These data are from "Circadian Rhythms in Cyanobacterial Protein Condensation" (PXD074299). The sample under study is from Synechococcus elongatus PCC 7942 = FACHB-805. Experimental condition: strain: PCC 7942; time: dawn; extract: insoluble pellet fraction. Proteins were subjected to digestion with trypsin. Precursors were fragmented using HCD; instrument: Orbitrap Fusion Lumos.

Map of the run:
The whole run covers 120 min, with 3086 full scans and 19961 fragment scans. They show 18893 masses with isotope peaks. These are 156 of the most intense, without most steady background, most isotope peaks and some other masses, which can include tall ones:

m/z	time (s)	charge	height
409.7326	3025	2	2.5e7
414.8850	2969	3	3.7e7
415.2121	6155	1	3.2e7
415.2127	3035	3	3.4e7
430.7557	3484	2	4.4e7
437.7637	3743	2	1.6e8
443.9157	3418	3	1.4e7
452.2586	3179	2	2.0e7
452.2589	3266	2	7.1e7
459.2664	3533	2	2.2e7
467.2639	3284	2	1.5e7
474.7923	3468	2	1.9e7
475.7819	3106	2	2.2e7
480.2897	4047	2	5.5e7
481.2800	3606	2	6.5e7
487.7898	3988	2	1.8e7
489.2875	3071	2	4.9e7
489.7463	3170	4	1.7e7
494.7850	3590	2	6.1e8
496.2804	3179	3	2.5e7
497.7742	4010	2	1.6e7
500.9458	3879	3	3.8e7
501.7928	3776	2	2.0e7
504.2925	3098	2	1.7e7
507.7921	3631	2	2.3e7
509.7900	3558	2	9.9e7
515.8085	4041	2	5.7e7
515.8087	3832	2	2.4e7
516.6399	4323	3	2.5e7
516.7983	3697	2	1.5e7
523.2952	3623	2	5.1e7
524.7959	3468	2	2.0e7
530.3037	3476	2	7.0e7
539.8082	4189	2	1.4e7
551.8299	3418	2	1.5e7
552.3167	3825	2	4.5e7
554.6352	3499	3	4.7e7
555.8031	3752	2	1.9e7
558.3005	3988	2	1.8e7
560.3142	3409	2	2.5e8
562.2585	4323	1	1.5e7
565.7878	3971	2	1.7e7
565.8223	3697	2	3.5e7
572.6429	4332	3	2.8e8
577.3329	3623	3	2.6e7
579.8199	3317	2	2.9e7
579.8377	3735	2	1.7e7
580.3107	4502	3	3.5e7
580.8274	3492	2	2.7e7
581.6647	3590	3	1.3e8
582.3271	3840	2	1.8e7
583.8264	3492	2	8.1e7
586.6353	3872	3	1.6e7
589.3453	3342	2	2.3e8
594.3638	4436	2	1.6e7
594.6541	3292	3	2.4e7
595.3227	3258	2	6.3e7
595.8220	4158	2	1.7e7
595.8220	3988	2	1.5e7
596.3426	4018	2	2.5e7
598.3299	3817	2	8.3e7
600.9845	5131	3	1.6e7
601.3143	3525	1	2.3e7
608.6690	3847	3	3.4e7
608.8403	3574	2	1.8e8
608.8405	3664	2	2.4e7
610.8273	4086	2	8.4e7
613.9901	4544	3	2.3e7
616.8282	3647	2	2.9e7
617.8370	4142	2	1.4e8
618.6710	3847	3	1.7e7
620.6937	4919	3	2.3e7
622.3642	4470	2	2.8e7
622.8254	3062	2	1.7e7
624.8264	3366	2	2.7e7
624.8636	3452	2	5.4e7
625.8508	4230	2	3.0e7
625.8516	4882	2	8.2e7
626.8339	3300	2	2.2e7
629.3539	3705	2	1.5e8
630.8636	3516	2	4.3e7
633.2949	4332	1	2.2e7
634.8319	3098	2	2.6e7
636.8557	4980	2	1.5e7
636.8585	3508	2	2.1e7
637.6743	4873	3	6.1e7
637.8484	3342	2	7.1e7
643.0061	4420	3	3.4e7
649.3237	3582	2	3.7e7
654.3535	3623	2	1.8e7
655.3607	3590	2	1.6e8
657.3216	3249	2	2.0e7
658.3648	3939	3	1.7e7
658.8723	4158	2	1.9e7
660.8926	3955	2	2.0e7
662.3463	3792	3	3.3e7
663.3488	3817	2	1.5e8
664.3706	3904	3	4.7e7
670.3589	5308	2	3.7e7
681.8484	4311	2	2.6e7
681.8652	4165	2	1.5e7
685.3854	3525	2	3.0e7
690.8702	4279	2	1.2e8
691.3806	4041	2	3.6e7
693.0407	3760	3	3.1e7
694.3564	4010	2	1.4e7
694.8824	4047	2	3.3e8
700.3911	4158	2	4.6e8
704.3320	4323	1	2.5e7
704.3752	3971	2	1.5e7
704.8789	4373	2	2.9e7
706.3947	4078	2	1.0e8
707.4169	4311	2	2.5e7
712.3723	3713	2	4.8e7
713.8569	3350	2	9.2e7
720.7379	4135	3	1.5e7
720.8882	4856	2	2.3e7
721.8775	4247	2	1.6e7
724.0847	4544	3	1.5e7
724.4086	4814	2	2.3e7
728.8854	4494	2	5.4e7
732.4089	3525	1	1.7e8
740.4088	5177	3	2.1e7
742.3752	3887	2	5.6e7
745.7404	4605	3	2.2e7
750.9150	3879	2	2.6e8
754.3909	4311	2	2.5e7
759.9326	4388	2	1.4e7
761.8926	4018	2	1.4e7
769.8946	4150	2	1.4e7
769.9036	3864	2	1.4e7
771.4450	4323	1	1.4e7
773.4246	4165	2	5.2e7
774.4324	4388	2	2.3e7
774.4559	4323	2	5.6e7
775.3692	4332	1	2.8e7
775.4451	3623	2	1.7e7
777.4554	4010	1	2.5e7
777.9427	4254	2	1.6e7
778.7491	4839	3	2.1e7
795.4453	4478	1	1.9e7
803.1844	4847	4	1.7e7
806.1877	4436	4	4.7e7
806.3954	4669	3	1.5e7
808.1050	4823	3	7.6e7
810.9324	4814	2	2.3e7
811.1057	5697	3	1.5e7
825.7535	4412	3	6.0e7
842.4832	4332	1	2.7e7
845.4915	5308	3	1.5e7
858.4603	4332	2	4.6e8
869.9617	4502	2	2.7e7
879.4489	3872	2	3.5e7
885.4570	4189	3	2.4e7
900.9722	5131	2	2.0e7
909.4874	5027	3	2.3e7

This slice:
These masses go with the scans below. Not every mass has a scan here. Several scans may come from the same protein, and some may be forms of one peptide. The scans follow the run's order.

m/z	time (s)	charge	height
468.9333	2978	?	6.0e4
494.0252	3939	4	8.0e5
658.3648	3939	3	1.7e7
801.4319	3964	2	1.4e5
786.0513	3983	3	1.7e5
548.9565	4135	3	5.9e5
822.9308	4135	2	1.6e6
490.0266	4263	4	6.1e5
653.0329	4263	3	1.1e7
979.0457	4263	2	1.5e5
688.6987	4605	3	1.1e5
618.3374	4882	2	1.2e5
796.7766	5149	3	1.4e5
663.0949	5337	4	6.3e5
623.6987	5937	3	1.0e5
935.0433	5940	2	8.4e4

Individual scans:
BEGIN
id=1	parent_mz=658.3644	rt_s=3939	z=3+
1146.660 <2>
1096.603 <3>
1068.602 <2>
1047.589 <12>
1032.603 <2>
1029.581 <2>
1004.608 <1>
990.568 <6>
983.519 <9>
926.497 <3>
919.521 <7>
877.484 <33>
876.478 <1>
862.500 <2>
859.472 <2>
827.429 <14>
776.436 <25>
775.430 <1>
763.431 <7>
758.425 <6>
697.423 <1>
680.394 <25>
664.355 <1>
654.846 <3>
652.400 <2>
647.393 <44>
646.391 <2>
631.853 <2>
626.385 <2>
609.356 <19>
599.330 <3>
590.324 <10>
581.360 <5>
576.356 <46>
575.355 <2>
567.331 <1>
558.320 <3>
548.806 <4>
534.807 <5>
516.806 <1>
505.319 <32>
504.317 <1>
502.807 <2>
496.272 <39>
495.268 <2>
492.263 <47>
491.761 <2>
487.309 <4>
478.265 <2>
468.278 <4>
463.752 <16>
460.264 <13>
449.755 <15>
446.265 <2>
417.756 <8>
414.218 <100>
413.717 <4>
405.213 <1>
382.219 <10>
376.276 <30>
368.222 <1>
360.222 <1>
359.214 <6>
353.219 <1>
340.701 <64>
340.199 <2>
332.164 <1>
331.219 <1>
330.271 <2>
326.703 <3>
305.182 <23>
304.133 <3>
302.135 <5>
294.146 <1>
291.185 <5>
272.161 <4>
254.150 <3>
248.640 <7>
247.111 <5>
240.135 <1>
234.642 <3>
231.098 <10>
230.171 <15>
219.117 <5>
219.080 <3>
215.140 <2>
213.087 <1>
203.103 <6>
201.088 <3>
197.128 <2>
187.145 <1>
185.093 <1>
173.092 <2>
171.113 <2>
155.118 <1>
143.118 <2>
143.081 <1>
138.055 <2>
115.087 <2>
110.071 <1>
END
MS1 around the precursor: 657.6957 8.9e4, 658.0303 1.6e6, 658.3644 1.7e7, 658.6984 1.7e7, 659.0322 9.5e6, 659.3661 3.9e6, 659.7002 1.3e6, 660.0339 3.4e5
Putative IDs:
* [+229.1629]-EHLAM[+15.9949]VGLTEAAEK[+229.1629] 99%
Interpreted peaks: 110.071 is immonium H; 115.087 is internal AA-CO; 143.081 is internal AA; 143.118 is internal GL-CO; 171.113 is internal GL; 173.092 is internal EA-CO; 187.145 is internal LT-CO; 197.128 is internal LT-H2O; 201.088 is internal EA; 203.103 is internal TE-CO; 213.087 is internal TE-H2O; 215.140 is internal LT; 219.080 is internal AM[+15.9949]; 219.117 is internal M[+15.9949]V-CO; 230.171 is cleaved tag; 231.098 is internal TE; 247.111 is internal M[+15.9949]V; 248.640 is b2++; 254.150 is internal GLT-H2O; 272.161 is internal GLT; 302.135 is internal TEA; 304.133 is internal M[+15.9949]VG; 305.182 is b3++; 331.219 is a1; 332.164 is internal LAM[+15.9949]; 340.701 is b4++; 359.214 is b1; 360.222 is b1 isotope; 376.276 is y1; 405.213 is b5-H2O++; 414.218 is b5++; 463.752 is b6++; 468.278 is a2; 478.265 is b2-H2O; 487.309 is y2-H2O; 492.263 is b7++; 496.272 is b2; 505.319 is y2; 548.806 is b8++; 576.356 is y3; 581.360 is a3; 590.324 is b9-H2O++; 599.330 is b9++; 609.356 is b3; 647.393 is y4; 652.400 is a4; 654.846 is b10-H2O++; 680.394 is b4; 758.425 is y5-H2O; 763.431 is b5-CH4SO; 776.436 is y5; 827.429 is b5; 859.472 is y6-H2O; 862.500 is b6-CH4SO; 877.484 is y6; 919.521 is b7-CH4SO; 926.497 is b6; 983.519 is b7; 990.568 is y7; 1029.581 is y8-H2O; 1032.603 is b8-CH4SO; 1047.589 is y8; 1068.602 is a8; 1096.603 is b8; 1146.660 is y9

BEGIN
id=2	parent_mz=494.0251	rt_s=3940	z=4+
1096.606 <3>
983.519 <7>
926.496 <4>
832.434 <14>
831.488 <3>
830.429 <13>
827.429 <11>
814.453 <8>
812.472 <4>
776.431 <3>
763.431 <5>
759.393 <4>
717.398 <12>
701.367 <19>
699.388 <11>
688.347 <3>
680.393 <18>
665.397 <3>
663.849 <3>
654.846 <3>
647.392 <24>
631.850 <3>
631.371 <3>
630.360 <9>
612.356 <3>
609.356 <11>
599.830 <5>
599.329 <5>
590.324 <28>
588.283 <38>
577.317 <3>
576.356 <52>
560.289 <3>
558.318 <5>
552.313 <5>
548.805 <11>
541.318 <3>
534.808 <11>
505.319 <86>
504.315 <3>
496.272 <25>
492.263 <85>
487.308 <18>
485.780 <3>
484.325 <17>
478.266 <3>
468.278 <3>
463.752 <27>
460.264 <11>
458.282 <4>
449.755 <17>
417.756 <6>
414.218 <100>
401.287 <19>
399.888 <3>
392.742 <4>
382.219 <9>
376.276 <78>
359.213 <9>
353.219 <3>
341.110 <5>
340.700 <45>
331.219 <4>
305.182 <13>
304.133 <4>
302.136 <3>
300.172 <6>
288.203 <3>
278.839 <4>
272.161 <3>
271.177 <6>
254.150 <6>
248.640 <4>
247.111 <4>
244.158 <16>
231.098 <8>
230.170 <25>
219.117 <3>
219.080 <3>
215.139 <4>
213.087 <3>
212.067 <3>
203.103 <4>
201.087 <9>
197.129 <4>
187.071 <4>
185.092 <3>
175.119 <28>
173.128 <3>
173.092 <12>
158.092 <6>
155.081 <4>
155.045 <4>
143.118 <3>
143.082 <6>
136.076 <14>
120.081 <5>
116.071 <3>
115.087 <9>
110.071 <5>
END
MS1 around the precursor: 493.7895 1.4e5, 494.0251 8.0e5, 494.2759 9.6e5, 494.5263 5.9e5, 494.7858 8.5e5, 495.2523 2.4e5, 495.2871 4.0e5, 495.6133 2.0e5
Same neutral mass as scan 1, in a different charge state and at about the same time. Recurring here: that scan's b8, b8++, b9++, y1, y2, y3, y4 and y5.
Putative IDs:
* [+229.1629]-EHLAM[+15.9949]VGLTEAAEK[+229.1629] 99%
Interpreted peaks: 110.071 is immonium H; 115.087 is internal AA-CO; 143.082 is internal AA; 173.092 is internal EA-CO; 197.129 is internal LT-H2O; 201.087 is internal EA; 203.103 is internal TE-CO; 213.087 is internal TE-H2O; 215.139 is internal LT; 219.080 is internal AM[+15.9949]; 219.117 is internal M[+15.9949]V-CO; 230.170 is cleaved tag; 231.098 is internal TE; 244.158 is y2-H2O++; 247.111 is internal M[+15.9949]V; 248.640 is b2++; 254.150 is internal GLT-H2O; 272.161 is internal GLT; 302.136 is internal TEA; 304.133 is internal M[+15.9949]VG; 305.182 is b3++; 331.219 is a1; 340.700 is b4++; 359.213 is b1; 376.276 is y1; 414.218 is b5++; 463.752 is b6++; 468.278 is a2; 478.266 is b2-H2O; 487.308 is y2-H2O; 492.263 is b7++; 496.272 is b2; 505.319 is y2; 548.805 is b8++; 576.356 is y3; 590.324 is b9-H2O++; 599.329 is b9++; 599.830 is b9++ isotope; 609.356 is b3; 647.392 is y4; 654.846 is b10-H2O++; 663.849 is b10++; 680.393 is b4; 763.431 is b5-CH4SO; 776.431 is y5; 827.429 is b5; 926.496 is b6; 983.519 is b7; 1096.606 is b8
Probably co-isolated: [+229.1629]-EGGDILR (2+, m/z 494.79): 175.119 is y1; 288.203 is y2; 401.287 is y3; 588.283 is b4; 630.360 is y6; 701.367 is b5; 814.453 is b6

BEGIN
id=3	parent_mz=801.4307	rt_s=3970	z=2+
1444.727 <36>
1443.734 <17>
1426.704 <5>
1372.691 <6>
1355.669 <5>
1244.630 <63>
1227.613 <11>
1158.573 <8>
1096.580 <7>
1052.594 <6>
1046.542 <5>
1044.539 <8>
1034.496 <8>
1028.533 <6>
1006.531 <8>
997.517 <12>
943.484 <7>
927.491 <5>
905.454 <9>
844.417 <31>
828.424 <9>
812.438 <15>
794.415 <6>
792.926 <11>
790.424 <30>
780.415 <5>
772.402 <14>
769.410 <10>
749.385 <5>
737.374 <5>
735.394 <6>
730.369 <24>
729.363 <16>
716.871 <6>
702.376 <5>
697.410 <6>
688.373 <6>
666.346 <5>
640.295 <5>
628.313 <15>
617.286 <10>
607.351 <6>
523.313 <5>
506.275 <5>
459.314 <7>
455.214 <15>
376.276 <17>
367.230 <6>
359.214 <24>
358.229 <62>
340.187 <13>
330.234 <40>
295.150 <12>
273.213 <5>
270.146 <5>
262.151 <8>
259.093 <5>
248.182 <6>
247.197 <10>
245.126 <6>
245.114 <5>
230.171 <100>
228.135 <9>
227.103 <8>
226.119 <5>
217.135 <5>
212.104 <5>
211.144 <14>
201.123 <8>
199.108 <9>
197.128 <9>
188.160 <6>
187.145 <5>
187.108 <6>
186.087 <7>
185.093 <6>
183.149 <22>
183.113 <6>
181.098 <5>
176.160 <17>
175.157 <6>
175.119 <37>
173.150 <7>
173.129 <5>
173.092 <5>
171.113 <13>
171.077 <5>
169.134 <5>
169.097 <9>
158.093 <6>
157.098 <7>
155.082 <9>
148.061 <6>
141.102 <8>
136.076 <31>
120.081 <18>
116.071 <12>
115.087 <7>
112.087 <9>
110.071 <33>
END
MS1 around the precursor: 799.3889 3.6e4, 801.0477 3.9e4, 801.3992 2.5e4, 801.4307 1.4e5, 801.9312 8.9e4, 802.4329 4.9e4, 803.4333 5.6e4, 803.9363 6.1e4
Putative IDs:
* [+229.1629]-QPLEDGQVMISR 99%
Interpreted peaks: 112.087 is immonium R-NH3; 158.093 is y1-NH3; 175.119 is y1; 230.171 is cleaved tag; 245.126 is y2-NH3; 262.151 is y2; 330.234 is a1; 340.187 is internal PLE; 358.229 is b1; 455.214 is internal PLED; 506.275 is y4; 640.295 is internal PLEDGQ; 697.410 is b4; 790.424 is y7; 812.438 is b5; 905.454 is y8; 997.517 is b7; 1034.496 is y9; 1096.580 is b8; 1227.613 is b9; 1244.630 is y11

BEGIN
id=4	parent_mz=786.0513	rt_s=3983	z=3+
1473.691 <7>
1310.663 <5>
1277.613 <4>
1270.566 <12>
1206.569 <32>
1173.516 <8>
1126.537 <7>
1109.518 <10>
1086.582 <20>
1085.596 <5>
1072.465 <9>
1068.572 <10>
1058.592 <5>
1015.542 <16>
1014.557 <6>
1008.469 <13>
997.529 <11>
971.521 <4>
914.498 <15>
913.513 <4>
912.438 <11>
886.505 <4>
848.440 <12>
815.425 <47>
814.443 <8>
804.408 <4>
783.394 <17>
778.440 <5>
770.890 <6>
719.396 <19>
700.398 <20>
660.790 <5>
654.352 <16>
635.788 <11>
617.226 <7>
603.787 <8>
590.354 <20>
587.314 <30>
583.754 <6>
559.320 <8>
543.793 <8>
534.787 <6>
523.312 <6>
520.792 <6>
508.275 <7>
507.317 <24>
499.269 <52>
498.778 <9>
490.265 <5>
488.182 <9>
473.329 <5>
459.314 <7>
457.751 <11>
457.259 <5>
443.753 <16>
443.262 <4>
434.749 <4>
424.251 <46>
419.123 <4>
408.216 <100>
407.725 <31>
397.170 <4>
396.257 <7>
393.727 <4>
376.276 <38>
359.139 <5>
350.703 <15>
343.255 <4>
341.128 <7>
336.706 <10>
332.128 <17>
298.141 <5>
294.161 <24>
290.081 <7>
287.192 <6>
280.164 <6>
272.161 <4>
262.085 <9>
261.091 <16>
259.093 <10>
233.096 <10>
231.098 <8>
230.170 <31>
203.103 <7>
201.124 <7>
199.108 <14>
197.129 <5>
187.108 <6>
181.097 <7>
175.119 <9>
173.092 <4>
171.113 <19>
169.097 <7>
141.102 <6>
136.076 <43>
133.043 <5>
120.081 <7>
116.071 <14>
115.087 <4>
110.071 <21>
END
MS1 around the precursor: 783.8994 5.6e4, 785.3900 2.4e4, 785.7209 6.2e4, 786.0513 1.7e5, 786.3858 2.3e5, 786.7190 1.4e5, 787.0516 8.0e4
Putative IDs: no peptide assigned
Part of the spectrum fits: [+229.1629]-GHYLNVTAPTC[+57.0215]EEMM[+15.9949]K[+229.1629] (3+, m/z 785.72): 376.276 is y1; 424.251 is b2; 523.312 is y2; 587.314 is b3; 654.352 is y3; 700.398 is b4; 783.394 is y4; 814.443 is b5; 912.438 is y5; 913.513 is b6; 1014.557 is b7; 1072.465 is y6; 1085.596 is b8; 1173.516 is y7; 1270.566 is y8

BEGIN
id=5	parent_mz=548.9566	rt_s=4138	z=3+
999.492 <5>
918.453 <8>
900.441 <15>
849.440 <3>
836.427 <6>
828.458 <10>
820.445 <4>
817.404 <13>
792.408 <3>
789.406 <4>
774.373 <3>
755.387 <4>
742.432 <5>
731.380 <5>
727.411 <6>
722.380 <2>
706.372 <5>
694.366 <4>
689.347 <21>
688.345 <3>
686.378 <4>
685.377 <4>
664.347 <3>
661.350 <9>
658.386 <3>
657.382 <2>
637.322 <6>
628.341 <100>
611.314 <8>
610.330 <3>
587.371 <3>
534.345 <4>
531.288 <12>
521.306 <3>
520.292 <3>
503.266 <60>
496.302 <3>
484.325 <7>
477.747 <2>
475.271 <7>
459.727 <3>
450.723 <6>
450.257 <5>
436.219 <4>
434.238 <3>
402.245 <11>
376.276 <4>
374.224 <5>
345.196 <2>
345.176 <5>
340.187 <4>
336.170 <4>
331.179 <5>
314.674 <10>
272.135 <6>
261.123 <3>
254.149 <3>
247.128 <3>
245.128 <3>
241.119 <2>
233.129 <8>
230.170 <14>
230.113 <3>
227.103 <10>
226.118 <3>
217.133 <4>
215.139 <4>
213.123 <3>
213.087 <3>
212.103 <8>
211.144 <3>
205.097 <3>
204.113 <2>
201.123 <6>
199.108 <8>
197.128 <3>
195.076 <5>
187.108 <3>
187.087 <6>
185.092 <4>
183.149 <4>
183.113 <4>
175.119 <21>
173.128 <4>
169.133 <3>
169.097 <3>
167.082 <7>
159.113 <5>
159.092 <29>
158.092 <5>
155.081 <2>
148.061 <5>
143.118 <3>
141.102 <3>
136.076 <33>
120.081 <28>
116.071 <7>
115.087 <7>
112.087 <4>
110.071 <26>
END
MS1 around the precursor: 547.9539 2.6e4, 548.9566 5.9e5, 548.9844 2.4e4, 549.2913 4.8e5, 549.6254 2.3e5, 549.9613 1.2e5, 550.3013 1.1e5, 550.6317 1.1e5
Putative IDs:
* [+229.1629]-SGEWQTVPELNR 99%
Interpreted peaks: 112.087 is immonium R-NH3; 158.092 is y1-NH3; 159.092 is immonium W; 169.133 is internal VP-CO; 173.128 is internal TV-CO; 175.119 is y1; 183.113 is internal TV-H2O; 197.128 is internal VP; 199.108 is internal PE-CO; 201.123 is internal TV; 212.103 is internal QT-H2O; 227.103 is internal PE; 230.113 is internal QT; 230.170 is cleaved tag; 272.135 is y2-NH3; 314.674 is y5++; 340.187 is internal PEL; 374.224 is b2; 402.245 is y3; 475.271 is a3; 503.266 is b3; 531.288 is y4; 610.330 is y5-H2O; 611.314 is y5-NH3; 628.341 is y5; 661.350 is a4; 689.347 is b4; 727.411 is y6; 789.406 is a5; 817.404 is b5; 828.458 is y7; 900.441 is b6-H2O; 918.453 is b6

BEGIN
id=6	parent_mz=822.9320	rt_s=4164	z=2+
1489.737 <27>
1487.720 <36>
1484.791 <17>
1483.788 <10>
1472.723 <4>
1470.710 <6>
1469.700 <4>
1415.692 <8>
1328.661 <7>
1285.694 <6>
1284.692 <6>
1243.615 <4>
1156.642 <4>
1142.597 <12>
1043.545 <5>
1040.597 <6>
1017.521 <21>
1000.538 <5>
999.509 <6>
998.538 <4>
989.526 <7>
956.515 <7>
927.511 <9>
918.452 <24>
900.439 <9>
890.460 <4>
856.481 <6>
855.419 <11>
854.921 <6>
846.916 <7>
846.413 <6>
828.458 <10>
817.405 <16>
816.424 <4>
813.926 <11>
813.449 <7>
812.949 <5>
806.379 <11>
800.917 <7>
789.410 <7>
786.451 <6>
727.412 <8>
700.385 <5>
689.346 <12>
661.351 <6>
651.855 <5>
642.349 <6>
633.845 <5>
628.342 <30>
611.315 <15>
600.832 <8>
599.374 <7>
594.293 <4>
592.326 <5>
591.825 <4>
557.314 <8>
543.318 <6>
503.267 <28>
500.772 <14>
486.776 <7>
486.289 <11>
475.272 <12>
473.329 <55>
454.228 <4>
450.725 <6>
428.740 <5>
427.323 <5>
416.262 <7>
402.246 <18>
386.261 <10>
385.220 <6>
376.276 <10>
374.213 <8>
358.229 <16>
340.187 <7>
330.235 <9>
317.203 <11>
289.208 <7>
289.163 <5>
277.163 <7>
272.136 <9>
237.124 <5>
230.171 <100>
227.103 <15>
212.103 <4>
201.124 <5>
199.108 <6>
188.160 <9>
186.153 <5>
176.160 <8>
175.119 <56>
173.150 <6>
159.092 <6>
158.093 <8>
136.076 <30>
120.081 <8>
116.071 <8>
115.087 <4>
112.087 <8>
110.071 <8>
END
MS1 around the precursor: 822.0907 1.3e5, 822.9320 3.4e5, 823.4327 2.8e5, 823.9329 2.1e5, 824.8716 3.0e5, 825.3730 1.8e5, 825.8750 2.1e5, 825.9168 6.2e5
The same neutral mass as scan 5, at another charge and at about the same time. Recurring here: that scan's b4, b5, b6, y1, y3, y5, y6 and y7.
Putative IDs:
* [+229.1629]-SGEWQTVPELNR 99%
Interpreted peaks: 112.087 is immonium R-NH3; 158.093 is y1-NH3; 159.092 is immonium W; 175.119 is y1; 230.171 is cleaved tag; 272.136 is y2-NH3; 289.163 is y2; 289.208 is a1; 317.203 is b1; 340.187 is internal PEL; 385.220 is y3-NH3; 402.246 is y3; 454.228 is internal PELN; 475.272 is a3; 503.267 is b3; 611.315 is y5-NH3; 628.342 is y5; 661.351 is a4; 689.346 is b4; 727.412 is y6; 789.410 is a5; 813.926 is prec-H2O++; 817.405 is b5; 828.458 is y7; 890.460 is a6; 900.439 is b6-H2O; 918.452 is b6; 956.515 is y8; 989.526 is a7; 999.509 is b7-H2O; 1017.521 is b7; 1142.597 is y9; 1243.615 is b9; 1328.661 is y11

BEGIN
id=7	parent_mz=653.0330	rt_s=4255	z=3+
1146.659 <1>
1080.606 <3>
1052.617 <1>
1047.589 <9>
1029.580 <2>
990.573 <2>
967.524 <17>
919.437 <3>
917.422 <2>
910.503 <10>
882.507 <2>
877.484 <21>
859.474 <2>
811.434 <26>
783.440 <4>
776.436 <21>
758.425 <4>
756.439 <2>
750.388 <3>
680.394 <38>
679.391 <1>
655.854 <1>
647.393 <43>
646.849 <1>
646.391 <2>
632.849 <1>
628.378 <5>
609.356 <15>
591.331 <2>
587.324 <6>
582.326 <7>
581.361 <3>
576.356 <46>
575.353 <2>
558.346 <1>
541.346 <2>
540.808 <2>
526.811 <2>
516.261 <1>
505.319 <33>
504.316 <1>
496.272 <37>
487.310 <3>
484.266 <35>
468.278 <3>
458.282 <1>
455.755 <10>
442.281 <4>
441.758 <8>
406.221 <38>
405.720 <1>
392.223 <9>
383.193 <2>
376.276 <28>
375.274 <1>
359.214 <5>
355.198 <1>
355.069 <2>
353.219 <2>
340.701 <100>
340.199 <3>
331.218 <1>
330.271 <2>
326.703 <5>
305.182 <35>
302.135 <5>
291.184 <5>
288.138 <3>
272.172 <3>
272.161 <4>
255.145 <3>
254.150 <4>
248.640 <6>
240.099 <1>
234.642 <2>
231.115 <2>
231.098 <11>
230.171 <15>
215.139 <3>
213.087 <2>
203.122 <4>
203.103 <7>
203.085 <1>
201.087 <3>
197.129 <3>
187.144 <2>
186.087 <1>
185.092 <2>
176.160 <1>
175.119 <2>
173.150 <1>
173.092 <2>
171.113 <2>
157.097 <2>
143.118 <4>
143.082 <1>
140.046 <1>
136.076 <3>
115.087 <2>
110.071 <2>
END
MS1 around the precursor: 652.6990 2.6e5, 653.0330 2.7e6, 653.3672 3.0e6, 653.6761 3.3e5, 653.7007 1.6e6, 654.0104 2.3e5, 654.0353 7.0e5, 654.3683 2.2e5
Compared with scan 2, this peptide measures about 15.99 Da lighter. The peaks in common include scan 2's b3++, b4, b4++, y1, y2, y3, y4 and y5. Moved by the same mass, divided by the ion's charge: that scan's b5 to 811.434, b5++ to 406.221, b6 to 910.503, b6++ to 455.755, b7 to 967.524.
Putative IDs:
* [+229.1629]-EHLAMVGLTEAAEK[+229.1629] 99%
Interpreted peaks: 110.071 is immonium H; 115.087 is internal AA-CO; 143.082 is internal AA; 143.118 is internal GL-CO; 157.097 is internal VG; 171.113 is internal GL; 173.092 is internal EA-CO; 187.144 is internal LT-CO; 197.129 is internal LT-H2O; 201.087 is internal EA; 203.085 is internal AM; 203.103 is internal TE-CO; 203.122 is internal MV-CO; 213.087 is internal TE-H2O; 215.139 is internal LT; 230.171 is cleaved tag; 231.098 is internal TE; 231.115 is internal MV; 248.640 is b2++; 254.150 is internal GLT-H2O; 272.161 is internal GLT; 288.138 is internal MVG; 302.135 is internal TEA; 305.182 is b3++; 331.218 is a1; 340.701 is b4++; 359.214 is b1; 376.276 is y1; 406.221 is b5++; 455.755 is b6++; 468.278 is a2; 484.266 is b7++; 487.310 is y2-H2O; 496.272 is b2; 505.319 is y2; 540.808 is b8++; 558.346 is y3-H2O; 576.356 is y3; 581.361 is a3; 582.326 is b9-H2O++; 591.331 is b9++; 609.356 is b3; 646.849 is b10-H2O++; 647.393 is y4; 655.854 is b10++; 680.394 is b4; 758.425 is y5-H2O; 776.436 is y5; 783.440 is a5; 811.434 is b5; 859.474 is y6-H2O; 877.484 is y6; 882.507 is a6; 910.503 is b6; 967.524 is b7; 990.573 is y7; 1029.580 is y8-H2O; 1047.589 is y8; 1052.617 is a8; 1080.606 is b8; 1146.659 is y9

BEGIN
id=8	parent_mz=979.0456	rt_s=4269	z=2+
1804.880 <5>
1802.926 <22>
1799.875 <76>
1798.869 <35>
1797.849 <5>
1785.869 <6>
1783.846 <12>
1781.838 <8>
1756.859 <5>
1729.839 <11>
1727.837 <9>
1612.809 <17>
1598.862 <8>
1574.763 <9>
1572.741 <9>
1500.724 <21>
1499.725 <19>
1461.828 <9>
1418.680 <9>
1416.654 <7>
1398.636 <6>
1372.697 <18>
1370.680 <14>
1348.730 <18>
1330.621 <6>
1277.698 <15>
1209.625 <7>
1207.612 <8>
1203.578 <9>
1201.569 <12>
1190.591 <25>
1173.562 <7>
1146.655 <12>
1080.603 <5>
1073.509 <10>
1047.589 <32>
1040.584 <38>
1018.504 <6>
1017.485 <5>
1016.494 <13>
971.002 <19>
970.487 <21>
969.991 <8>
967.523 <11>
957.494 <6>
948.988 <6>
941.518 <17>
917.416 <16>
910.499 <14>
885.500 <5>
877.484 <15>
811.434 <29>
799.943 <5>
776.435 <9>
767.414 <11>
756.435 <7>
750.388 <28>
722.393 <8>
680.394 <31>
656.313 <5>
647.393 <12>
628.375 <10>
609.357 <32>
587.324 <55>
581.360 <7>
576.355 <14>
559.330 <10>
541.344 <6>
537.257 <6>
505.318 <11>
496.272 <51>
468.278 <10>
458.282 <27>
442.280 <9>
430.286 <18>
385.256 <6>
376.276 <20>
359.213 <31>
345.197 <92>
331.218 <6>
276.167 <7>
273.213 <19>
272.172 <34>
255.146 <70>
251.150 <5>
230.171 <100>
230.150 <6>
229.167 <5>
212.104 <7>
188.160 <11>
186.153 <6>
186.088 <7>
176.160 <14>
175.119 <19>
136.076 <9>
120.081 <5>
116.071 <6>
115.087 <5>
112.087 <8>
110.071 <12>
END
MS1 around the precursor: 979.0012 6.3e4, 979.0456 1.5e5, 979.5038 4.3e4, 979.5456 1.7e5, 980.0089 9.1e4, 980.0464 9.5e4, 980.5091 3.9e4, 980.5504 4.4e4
The same neutral mass as scan 7, in a different charge state and at about the same time. Shared peaks include that scan's y1, y2, y3, y4, y5, y6, y8 and y9.
Putative IDs:
* [+229.1629]-EHLAMVGLTEAAEK[+229.1629] 99%
Interpreted peaks: 110.071 is immonium H; 230.171 is cleaved tag; 331.218 is a1; 359.213 is b1; 376.276 is y1; 468.278 is a2; 496.272 is b2; 505.318 is y2; 559.330 is y3-NH3; 576.355 is y3; 581.360 is a3; 609.357 is b3; 647.393 is y4; 680.394 is b4; 776.435 is y5; 799.943 is y13++; 811.434 is b5; 877.484 is y6; 910.499 is b6; 967.523 is b7; 1047.589 is y8; 1080.603 is b8; 1146.655 is y9; 1277.698 is y10; 1348.730 is y11; 1461.828 is y12

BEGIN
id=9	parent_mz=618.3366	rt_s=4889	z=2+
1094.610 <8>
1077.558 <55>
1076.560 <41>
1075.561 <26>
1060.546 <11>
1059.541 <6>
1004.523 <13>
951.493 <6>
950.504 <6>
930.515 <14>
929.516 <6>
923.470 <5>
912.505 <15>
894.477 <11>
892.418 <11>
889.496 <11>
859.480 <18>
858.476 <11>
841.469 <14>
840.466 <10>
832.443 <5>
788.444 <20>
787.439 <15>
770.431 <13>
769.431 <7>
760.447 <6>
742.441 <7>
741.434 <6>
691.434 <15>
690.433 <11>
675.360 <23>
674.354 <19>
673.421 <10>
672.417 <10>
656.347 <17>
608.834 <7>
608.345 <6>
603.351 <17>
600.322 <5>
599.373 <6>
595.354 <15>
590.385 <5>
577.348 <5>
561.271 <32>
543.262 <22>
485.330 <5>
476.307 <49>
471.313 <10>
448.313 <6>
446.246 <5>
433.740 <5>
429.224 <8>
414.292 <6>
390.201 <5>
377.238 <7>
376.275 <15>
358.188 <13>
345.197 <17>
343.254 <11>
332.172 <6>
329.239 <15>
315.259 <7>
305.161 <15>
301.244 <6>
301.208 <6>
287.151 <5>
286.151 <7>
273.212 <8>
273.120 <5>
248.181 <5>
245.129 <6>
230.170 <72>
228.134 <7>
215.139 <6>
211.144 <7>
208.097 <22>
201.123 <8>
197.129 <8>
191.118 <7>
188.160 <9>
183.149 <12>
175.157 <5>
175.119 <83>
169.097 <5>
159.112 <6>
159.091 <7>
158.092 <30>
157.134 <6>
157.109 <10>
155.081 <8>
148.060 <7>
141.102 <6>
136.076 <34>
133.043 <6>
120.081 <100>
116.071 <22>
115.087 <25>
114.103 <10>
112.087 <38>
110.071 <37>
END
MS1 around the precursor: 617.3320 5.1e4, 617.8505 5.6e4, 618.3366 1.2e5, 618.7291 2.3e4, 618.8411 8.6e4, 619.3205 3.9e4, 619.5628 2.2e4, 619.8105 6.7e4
Putative IDs:
* [+229.1629]-M[+15.9949]AILDSQGR 80%
Interpreted peaks: 112.087 is immonium R-NH3; 157.109 is y1-H2O; 158.092 is y1-NH3; 175.119 is y1; 230.170 is cleaved tag; 273.120 is y5-NH3++; 429.224 is y4-H2O; 675.360 is y6; 770.431 is y7-H2O; 788.444 is y7; 841.469 is y8-H2O; 858.476 is b6-H2O; 859.480 is y8; 1004.523 is b7

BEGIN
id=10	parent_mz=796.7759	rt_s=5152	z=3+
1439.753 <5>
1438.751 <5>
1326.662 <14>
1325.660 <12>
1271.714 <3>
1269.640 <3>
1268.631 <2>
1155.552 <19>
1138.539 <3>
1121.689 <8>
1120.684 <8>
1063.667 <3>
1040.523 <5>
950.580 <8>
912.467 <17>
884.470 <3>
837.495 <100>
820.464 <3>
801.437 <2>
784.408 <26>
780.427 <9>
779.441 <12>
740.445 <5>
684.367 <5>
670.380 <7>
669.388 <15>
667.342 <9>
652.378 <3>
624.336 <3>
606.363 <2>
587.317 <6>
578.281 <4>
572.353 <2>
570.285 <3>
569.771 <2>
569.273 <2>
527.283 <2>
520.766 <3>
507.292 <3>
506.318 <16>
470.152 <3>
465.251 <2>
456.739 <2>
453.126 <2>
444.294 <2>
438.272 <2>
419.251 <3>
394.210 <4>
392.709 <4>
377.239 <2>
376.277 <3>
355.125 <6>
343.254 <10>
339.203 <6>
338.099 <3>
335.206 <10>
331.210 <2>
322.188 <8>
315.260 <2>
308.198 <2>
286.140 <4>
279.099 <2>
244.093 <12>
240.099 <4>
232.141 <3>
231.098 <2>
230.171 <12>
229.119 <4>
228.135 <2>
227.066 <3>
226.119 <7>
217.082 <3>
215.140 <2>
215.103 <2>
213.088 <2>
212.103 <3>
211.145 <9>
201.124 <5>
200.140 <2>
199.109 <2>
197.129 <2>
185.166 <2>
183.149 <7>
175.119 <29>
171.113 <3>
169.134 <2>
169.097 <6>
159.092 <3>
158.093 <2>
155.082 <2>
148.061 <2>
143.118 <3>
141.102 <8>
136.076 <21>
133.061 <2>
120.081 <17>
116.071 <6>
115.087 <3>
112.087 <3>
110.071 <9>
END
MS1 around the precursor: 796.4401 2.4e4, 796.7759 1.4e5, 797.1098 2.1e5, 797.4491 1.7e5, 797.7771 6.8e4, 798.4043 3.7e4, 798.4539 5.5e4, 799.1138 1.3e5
Putative IDs:
* [+229.1629]-IYYDQQDLGLIPAPQLVGR 99%
Interpreted peaks: 112.087 is immonium R-NH3; 136.076 is immonium Y; 141.102 is internal PA-CO; 143.118 is internal LG-CO; 158.093 is y1-NH3; 169.097 is internal PA; 171.113 is internal LG; 175.119 is y1; 183.149 is internal IP-CO; 201.124 is internal DL-CO; 211.145 is internal IP; 226.119 is internal PQ; 229.119 is internal DL; 230.171 is cleaved tag; 232.141 is y2; 244.093 is internal DQ; 279.099 is internal YD; 286.140 is internal DLG; 315.260 is a1; 331.210 is y3; 335.206 is y6++; 339.203 is internal PQL; 343.254 is b1; 394.210 is internal PAPQ; 419.251 is y8++; 438.272 is internal PQLV; 444.294 is y4; 506.318 is b2; 507.292 is internal PAPQL; 572.353 is y5; 606.363 is internal PAPQLV; 652.378 is y6-NH3; 669.388 is b3; 670.380 is b3 isotope; 740.445 is y7; 784.408 is b4; 820.464 is y8-NH3; 837.495 is y8; 884.470 is a5; 912.467 is b5; 950.580 is y9; 1040.523 is b6; 1063.667 is y10; 1120.684 is y11; 1121.689 is y11 isotope; 1155.552 is b7; 1268.631 is b8; 1269.640 is b8 isotope; 1325.660 is b9; 1326.662 is b9 isotope; 1438.751 is b10; 1439.753 is b10 isotope

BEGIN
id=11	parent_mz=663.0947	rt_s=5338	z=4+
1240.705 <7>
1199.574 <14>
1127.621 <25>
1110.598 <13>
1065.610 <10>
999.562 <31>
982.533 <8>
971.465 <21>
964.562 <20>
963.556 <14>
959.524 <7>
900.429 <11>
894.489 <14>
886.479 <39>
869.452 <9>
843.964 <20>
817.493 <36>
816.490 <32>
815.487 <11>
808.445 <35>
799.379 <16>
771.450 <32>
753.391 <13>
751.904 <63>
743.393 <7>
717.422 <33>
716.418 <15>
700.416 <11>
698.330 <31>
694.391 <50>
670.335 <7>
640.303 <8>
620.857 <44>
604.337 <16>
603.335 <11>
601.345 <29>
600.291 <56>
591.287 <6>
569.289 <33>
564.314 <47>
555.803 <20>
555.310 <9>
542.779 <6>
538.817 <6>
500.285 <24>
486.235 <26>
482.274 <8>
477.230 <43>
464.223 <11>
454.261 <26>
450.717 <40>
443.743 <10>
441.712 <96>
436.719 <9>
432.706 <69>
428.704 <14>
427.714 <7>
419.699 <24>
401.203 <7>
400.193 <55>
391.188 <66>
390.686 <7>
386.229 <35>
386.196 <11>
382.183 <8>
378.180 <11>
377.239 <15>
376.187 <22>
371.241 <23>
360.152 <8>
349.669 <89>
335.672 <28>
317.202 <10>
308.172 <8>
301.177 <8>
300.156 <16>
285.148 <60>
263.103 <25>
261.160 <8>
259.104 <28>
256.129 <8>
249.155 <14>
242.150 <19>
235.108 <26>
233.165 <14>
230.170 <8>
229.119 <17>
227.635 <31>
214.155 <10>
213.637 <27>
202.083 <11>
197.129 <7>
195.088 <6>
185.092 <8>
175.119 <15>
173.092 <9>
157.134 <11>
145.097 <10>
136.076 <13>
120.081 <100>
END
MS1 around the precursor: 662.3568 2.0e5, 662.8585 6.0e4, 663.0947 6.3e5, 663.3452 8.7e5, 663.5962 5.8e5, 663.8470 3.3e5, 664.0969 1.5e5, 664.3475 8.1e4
Putative IDs: no confident match

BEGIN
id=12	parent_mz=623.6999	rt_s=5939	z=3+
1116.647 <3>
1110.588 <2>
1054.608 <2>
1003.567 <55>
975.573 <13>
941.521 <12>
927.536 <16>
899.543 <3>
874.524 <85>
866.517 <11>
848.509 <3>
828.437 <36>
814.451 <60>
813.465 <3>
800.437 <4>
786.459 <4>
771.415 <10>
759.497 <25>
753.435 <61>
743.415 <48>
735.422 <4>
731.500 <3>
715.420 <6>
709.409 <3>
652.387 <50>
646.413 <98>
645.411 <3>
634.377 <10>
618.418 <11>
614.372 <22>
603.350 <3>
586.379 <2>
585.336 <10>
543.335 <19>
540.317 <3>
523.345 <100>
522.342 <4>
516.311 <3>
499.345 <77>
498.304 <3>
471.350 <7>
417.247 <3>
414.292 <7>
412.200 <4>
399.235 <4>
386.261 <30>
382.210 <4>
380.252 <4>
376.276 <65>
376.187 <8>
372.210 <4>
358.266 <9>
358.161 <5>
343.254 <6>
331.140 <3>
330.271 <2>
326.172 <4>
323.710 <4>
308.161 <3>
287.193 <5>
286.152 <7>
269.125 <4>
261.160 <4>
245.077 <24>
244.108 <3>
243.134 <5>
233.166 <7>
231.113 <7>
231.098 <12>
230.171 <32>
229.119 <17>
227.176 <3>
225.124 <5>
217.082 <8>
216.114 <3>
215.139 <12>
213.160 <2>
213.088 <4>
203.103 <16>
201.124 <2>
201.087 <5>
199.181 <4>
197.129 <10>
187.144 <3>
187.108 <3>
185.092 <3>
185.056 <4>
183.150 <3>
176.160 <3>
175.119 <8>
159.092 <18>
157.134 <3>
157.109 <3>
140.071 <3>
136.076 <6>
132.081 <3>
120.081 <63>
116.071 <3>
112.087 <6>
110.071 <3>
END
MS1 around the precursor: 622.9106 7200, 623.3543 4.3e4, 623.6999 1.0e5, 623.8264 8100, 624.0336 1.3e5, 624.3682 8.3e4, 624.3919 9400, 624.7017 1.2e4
Putative IDs:
* [+229.1629]-GVLFLDELTEFK[+229.1629] 99%
Interpreted peaks: 120.081 is immonium F; 187.144 is internal LT-CO; 197.129 is internal LT-H2O; 201.124 is internal LD-CO; 203.103 is internal TE-CO; 213.088 is internal TE-H2O; 213.160 is internal VL; 215.139 is internal LT; 217.082 is internal DE-CO; 225.124 is internal EL-H2O; 229.119 is internal LD; 230.171 is cleaved tag; 231.098 is internal TE; 233.166 is internal LF-CO; 243.134 is internal EL; 245.077 is internal DE; 261.160 is internal LF; 287.193 is b1; 358.161 is internal LDE; 358.266 is a2; 376.187 is internal FLD; 376.276 is y1; 386.261 is b2; 471.350 is a3; 499.345 is b3; 523.345 is y2; 618.418 is a4; 634.377 is y3-H2O; 646.413 is b4; 652.387 is y3; 731.500 is a5; 735.422 is y4-H2O; 753.435 is y4; 759.497 is b5; 848.509 is y5-H2O; 866.517 is y5; 874.524 is b6; 975.573 is a7; 1003.567 is b7; 1110.588 is y7; 1116.647 is b8

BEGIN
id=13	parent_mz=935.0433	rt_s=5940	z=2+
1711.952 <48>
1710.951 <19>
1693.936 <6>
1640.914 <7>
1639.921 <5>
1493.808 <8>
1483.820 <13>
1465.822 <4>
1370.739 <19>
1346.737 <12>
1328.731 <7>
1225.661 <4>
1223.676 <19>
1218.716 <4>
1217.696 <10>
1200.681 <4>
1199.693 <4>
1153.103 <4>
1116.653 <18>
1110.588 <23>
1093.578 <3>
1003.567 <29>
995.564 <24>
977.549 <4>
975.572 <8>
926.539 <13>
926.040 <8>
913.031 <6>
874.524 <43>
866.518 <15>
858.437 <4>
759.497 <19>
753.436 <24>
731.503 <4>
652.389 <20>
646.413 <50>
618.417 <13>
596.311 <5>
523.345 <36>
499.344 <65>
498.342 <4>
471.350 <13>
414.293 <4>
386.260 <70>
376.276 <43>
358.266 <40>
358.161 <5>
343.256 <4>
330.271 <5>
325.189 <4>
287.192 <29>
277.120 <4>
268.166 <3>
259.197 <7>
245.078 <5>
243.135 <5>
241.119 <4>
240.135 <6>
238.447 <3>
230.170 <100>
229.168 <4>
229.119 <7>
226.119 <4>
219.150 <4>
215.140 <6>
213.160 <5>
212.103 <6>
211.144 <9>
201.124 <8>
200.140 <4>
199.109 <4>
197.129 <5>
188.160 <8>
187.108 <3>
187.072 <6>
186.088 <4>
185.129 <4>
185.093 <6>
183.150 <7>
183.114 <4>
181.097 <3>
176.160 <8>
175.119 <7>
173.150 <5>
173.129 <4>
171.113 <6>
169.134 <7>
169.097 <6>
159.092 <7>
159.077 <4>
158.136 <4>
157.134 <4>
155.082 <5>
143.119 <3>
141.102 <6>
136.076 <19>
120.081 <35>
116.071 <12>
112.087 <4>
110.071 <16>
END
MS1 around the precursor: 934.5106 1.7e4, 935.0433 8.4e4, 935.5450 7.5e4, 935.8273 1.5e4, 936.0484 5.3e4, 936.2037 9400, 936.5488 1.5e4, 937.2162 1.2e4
The same neutral mass as scan 12, in a different charge state and at about the same time. Recurring here: scan 12's b7, b8, y1, y2, y3, y4, y5 and y7.
Putative IDs:
* [+229.1629]-GVLFLDELTEFK[+229.1629] 99%
Interpreted peaks: 120.081 is immonium F; 197.129 is internal LT-H2O; 201.124 is internal LD-CO; 213.160 is internal VL; 215.140 is internal LT; 229.119 is internal LD; 230.170 is cleaved tag; 243.135 is internal EL; 245.078 is internal DE; 259.197 is a1; 277.120 is internal EF; 287.192 is b1; 358.161 is internal LDE; 358.266 is a2; 376.276 is y1; 386.260 is b2; 471.350 is a3; 499.344 is b3; 523.345 is y2; 618.417 is a4; 646.413 is b4; 652.389 is y3; 731.503 is a5; 753.436 is y4; 759.497 is b5; 866.518 is y5; 874.524 is b6; 926.040 is prec-H2O++; 926.539 is prec-H2O++ isotope; 975.572 is a7; 977.549 is y6-H2O; 995.564 is y6; 1003.567 is b7; 1110.588 is y7; 1116.653 is b8; 1199.693 is b9-H2O; 1200.681 is b9-H2O isotope; 1217.696 is b9; 1218.716 is b9 isotope; 1223.676 is y8; 1328.731 is b10-H2O; 1346.737 is b10; 1370.739 is y9; 1465.822 is y10-H2O; 1483.820 is y10; 1493.808 is b11

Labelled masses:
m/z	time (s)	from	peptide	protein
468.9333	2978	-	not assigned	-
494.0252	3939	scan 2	[+229.1629]-EHLAM[+15.9949]VGLTEAAEK[+229.1629]	cmpD
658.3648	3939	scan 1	[+229.1629]-EHLAM[+15.9949]VGLTEAAEK[+229.1629]	cmpD
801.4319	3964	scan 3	[+229.1629]-QPLEDGQVMISR	Mg chelatase-related protein (Q31NE8)
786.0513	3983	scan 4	not assigned	-
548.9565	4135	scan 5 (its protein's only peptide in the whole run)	[+229.1629]-SGEWQTVPELNR	Probable oxidoreductase (Q31MM4) (rests on one peptide)
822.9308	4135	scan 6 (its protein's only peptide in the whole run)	[+229.1629]-SGEWQTVPELNR	Probable oxidoreductase (Q31MM4) (rests on one peptide)
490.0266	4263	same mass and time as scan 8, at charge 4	[+229.1629]-EHLAMVGLTEAAEK[+229.1629]	cmpD
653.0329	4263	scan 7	[+229.1629]-EHLAMVGLTEAAEK[+229.1629]	cmpD
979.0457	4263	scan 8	[+229.1629]-EHLAMVGLTEAAEK[+229.1629]	cmpD
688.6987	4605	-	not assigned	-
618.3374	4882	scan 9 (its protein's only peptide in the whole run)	[+229.1629]-M[+15.9949]AILDSQGR (uncertain)	DUF4330 domain-containing protein (Q31LV7), if the peptide is right (rests on one peptide)
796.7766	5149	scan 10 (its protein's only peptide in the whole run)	[+229.1629]-IYYDQQDLGLIPAPQLVGR	ATPase (Q31K97) (rests on one peptide)
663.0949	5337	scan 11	not assigned	-
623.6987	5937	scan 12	[+229.1629]-GVLFLDELTEFK[+229.1629]	Mg chelatase-related protein (Q31NE8)
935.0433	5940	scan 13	[+229.1629]-GVLFLDELTEFK[+229.1629]	Mg chelatase-related protein (Q31NE8)

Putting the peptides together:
- Scans 3, 12 and 13: 2 peptides of Mg chelatase-related protein (Synpcc7942_1391, Q31NE8). These scans cover residues 304-315 and 324-335 of its 512 residues.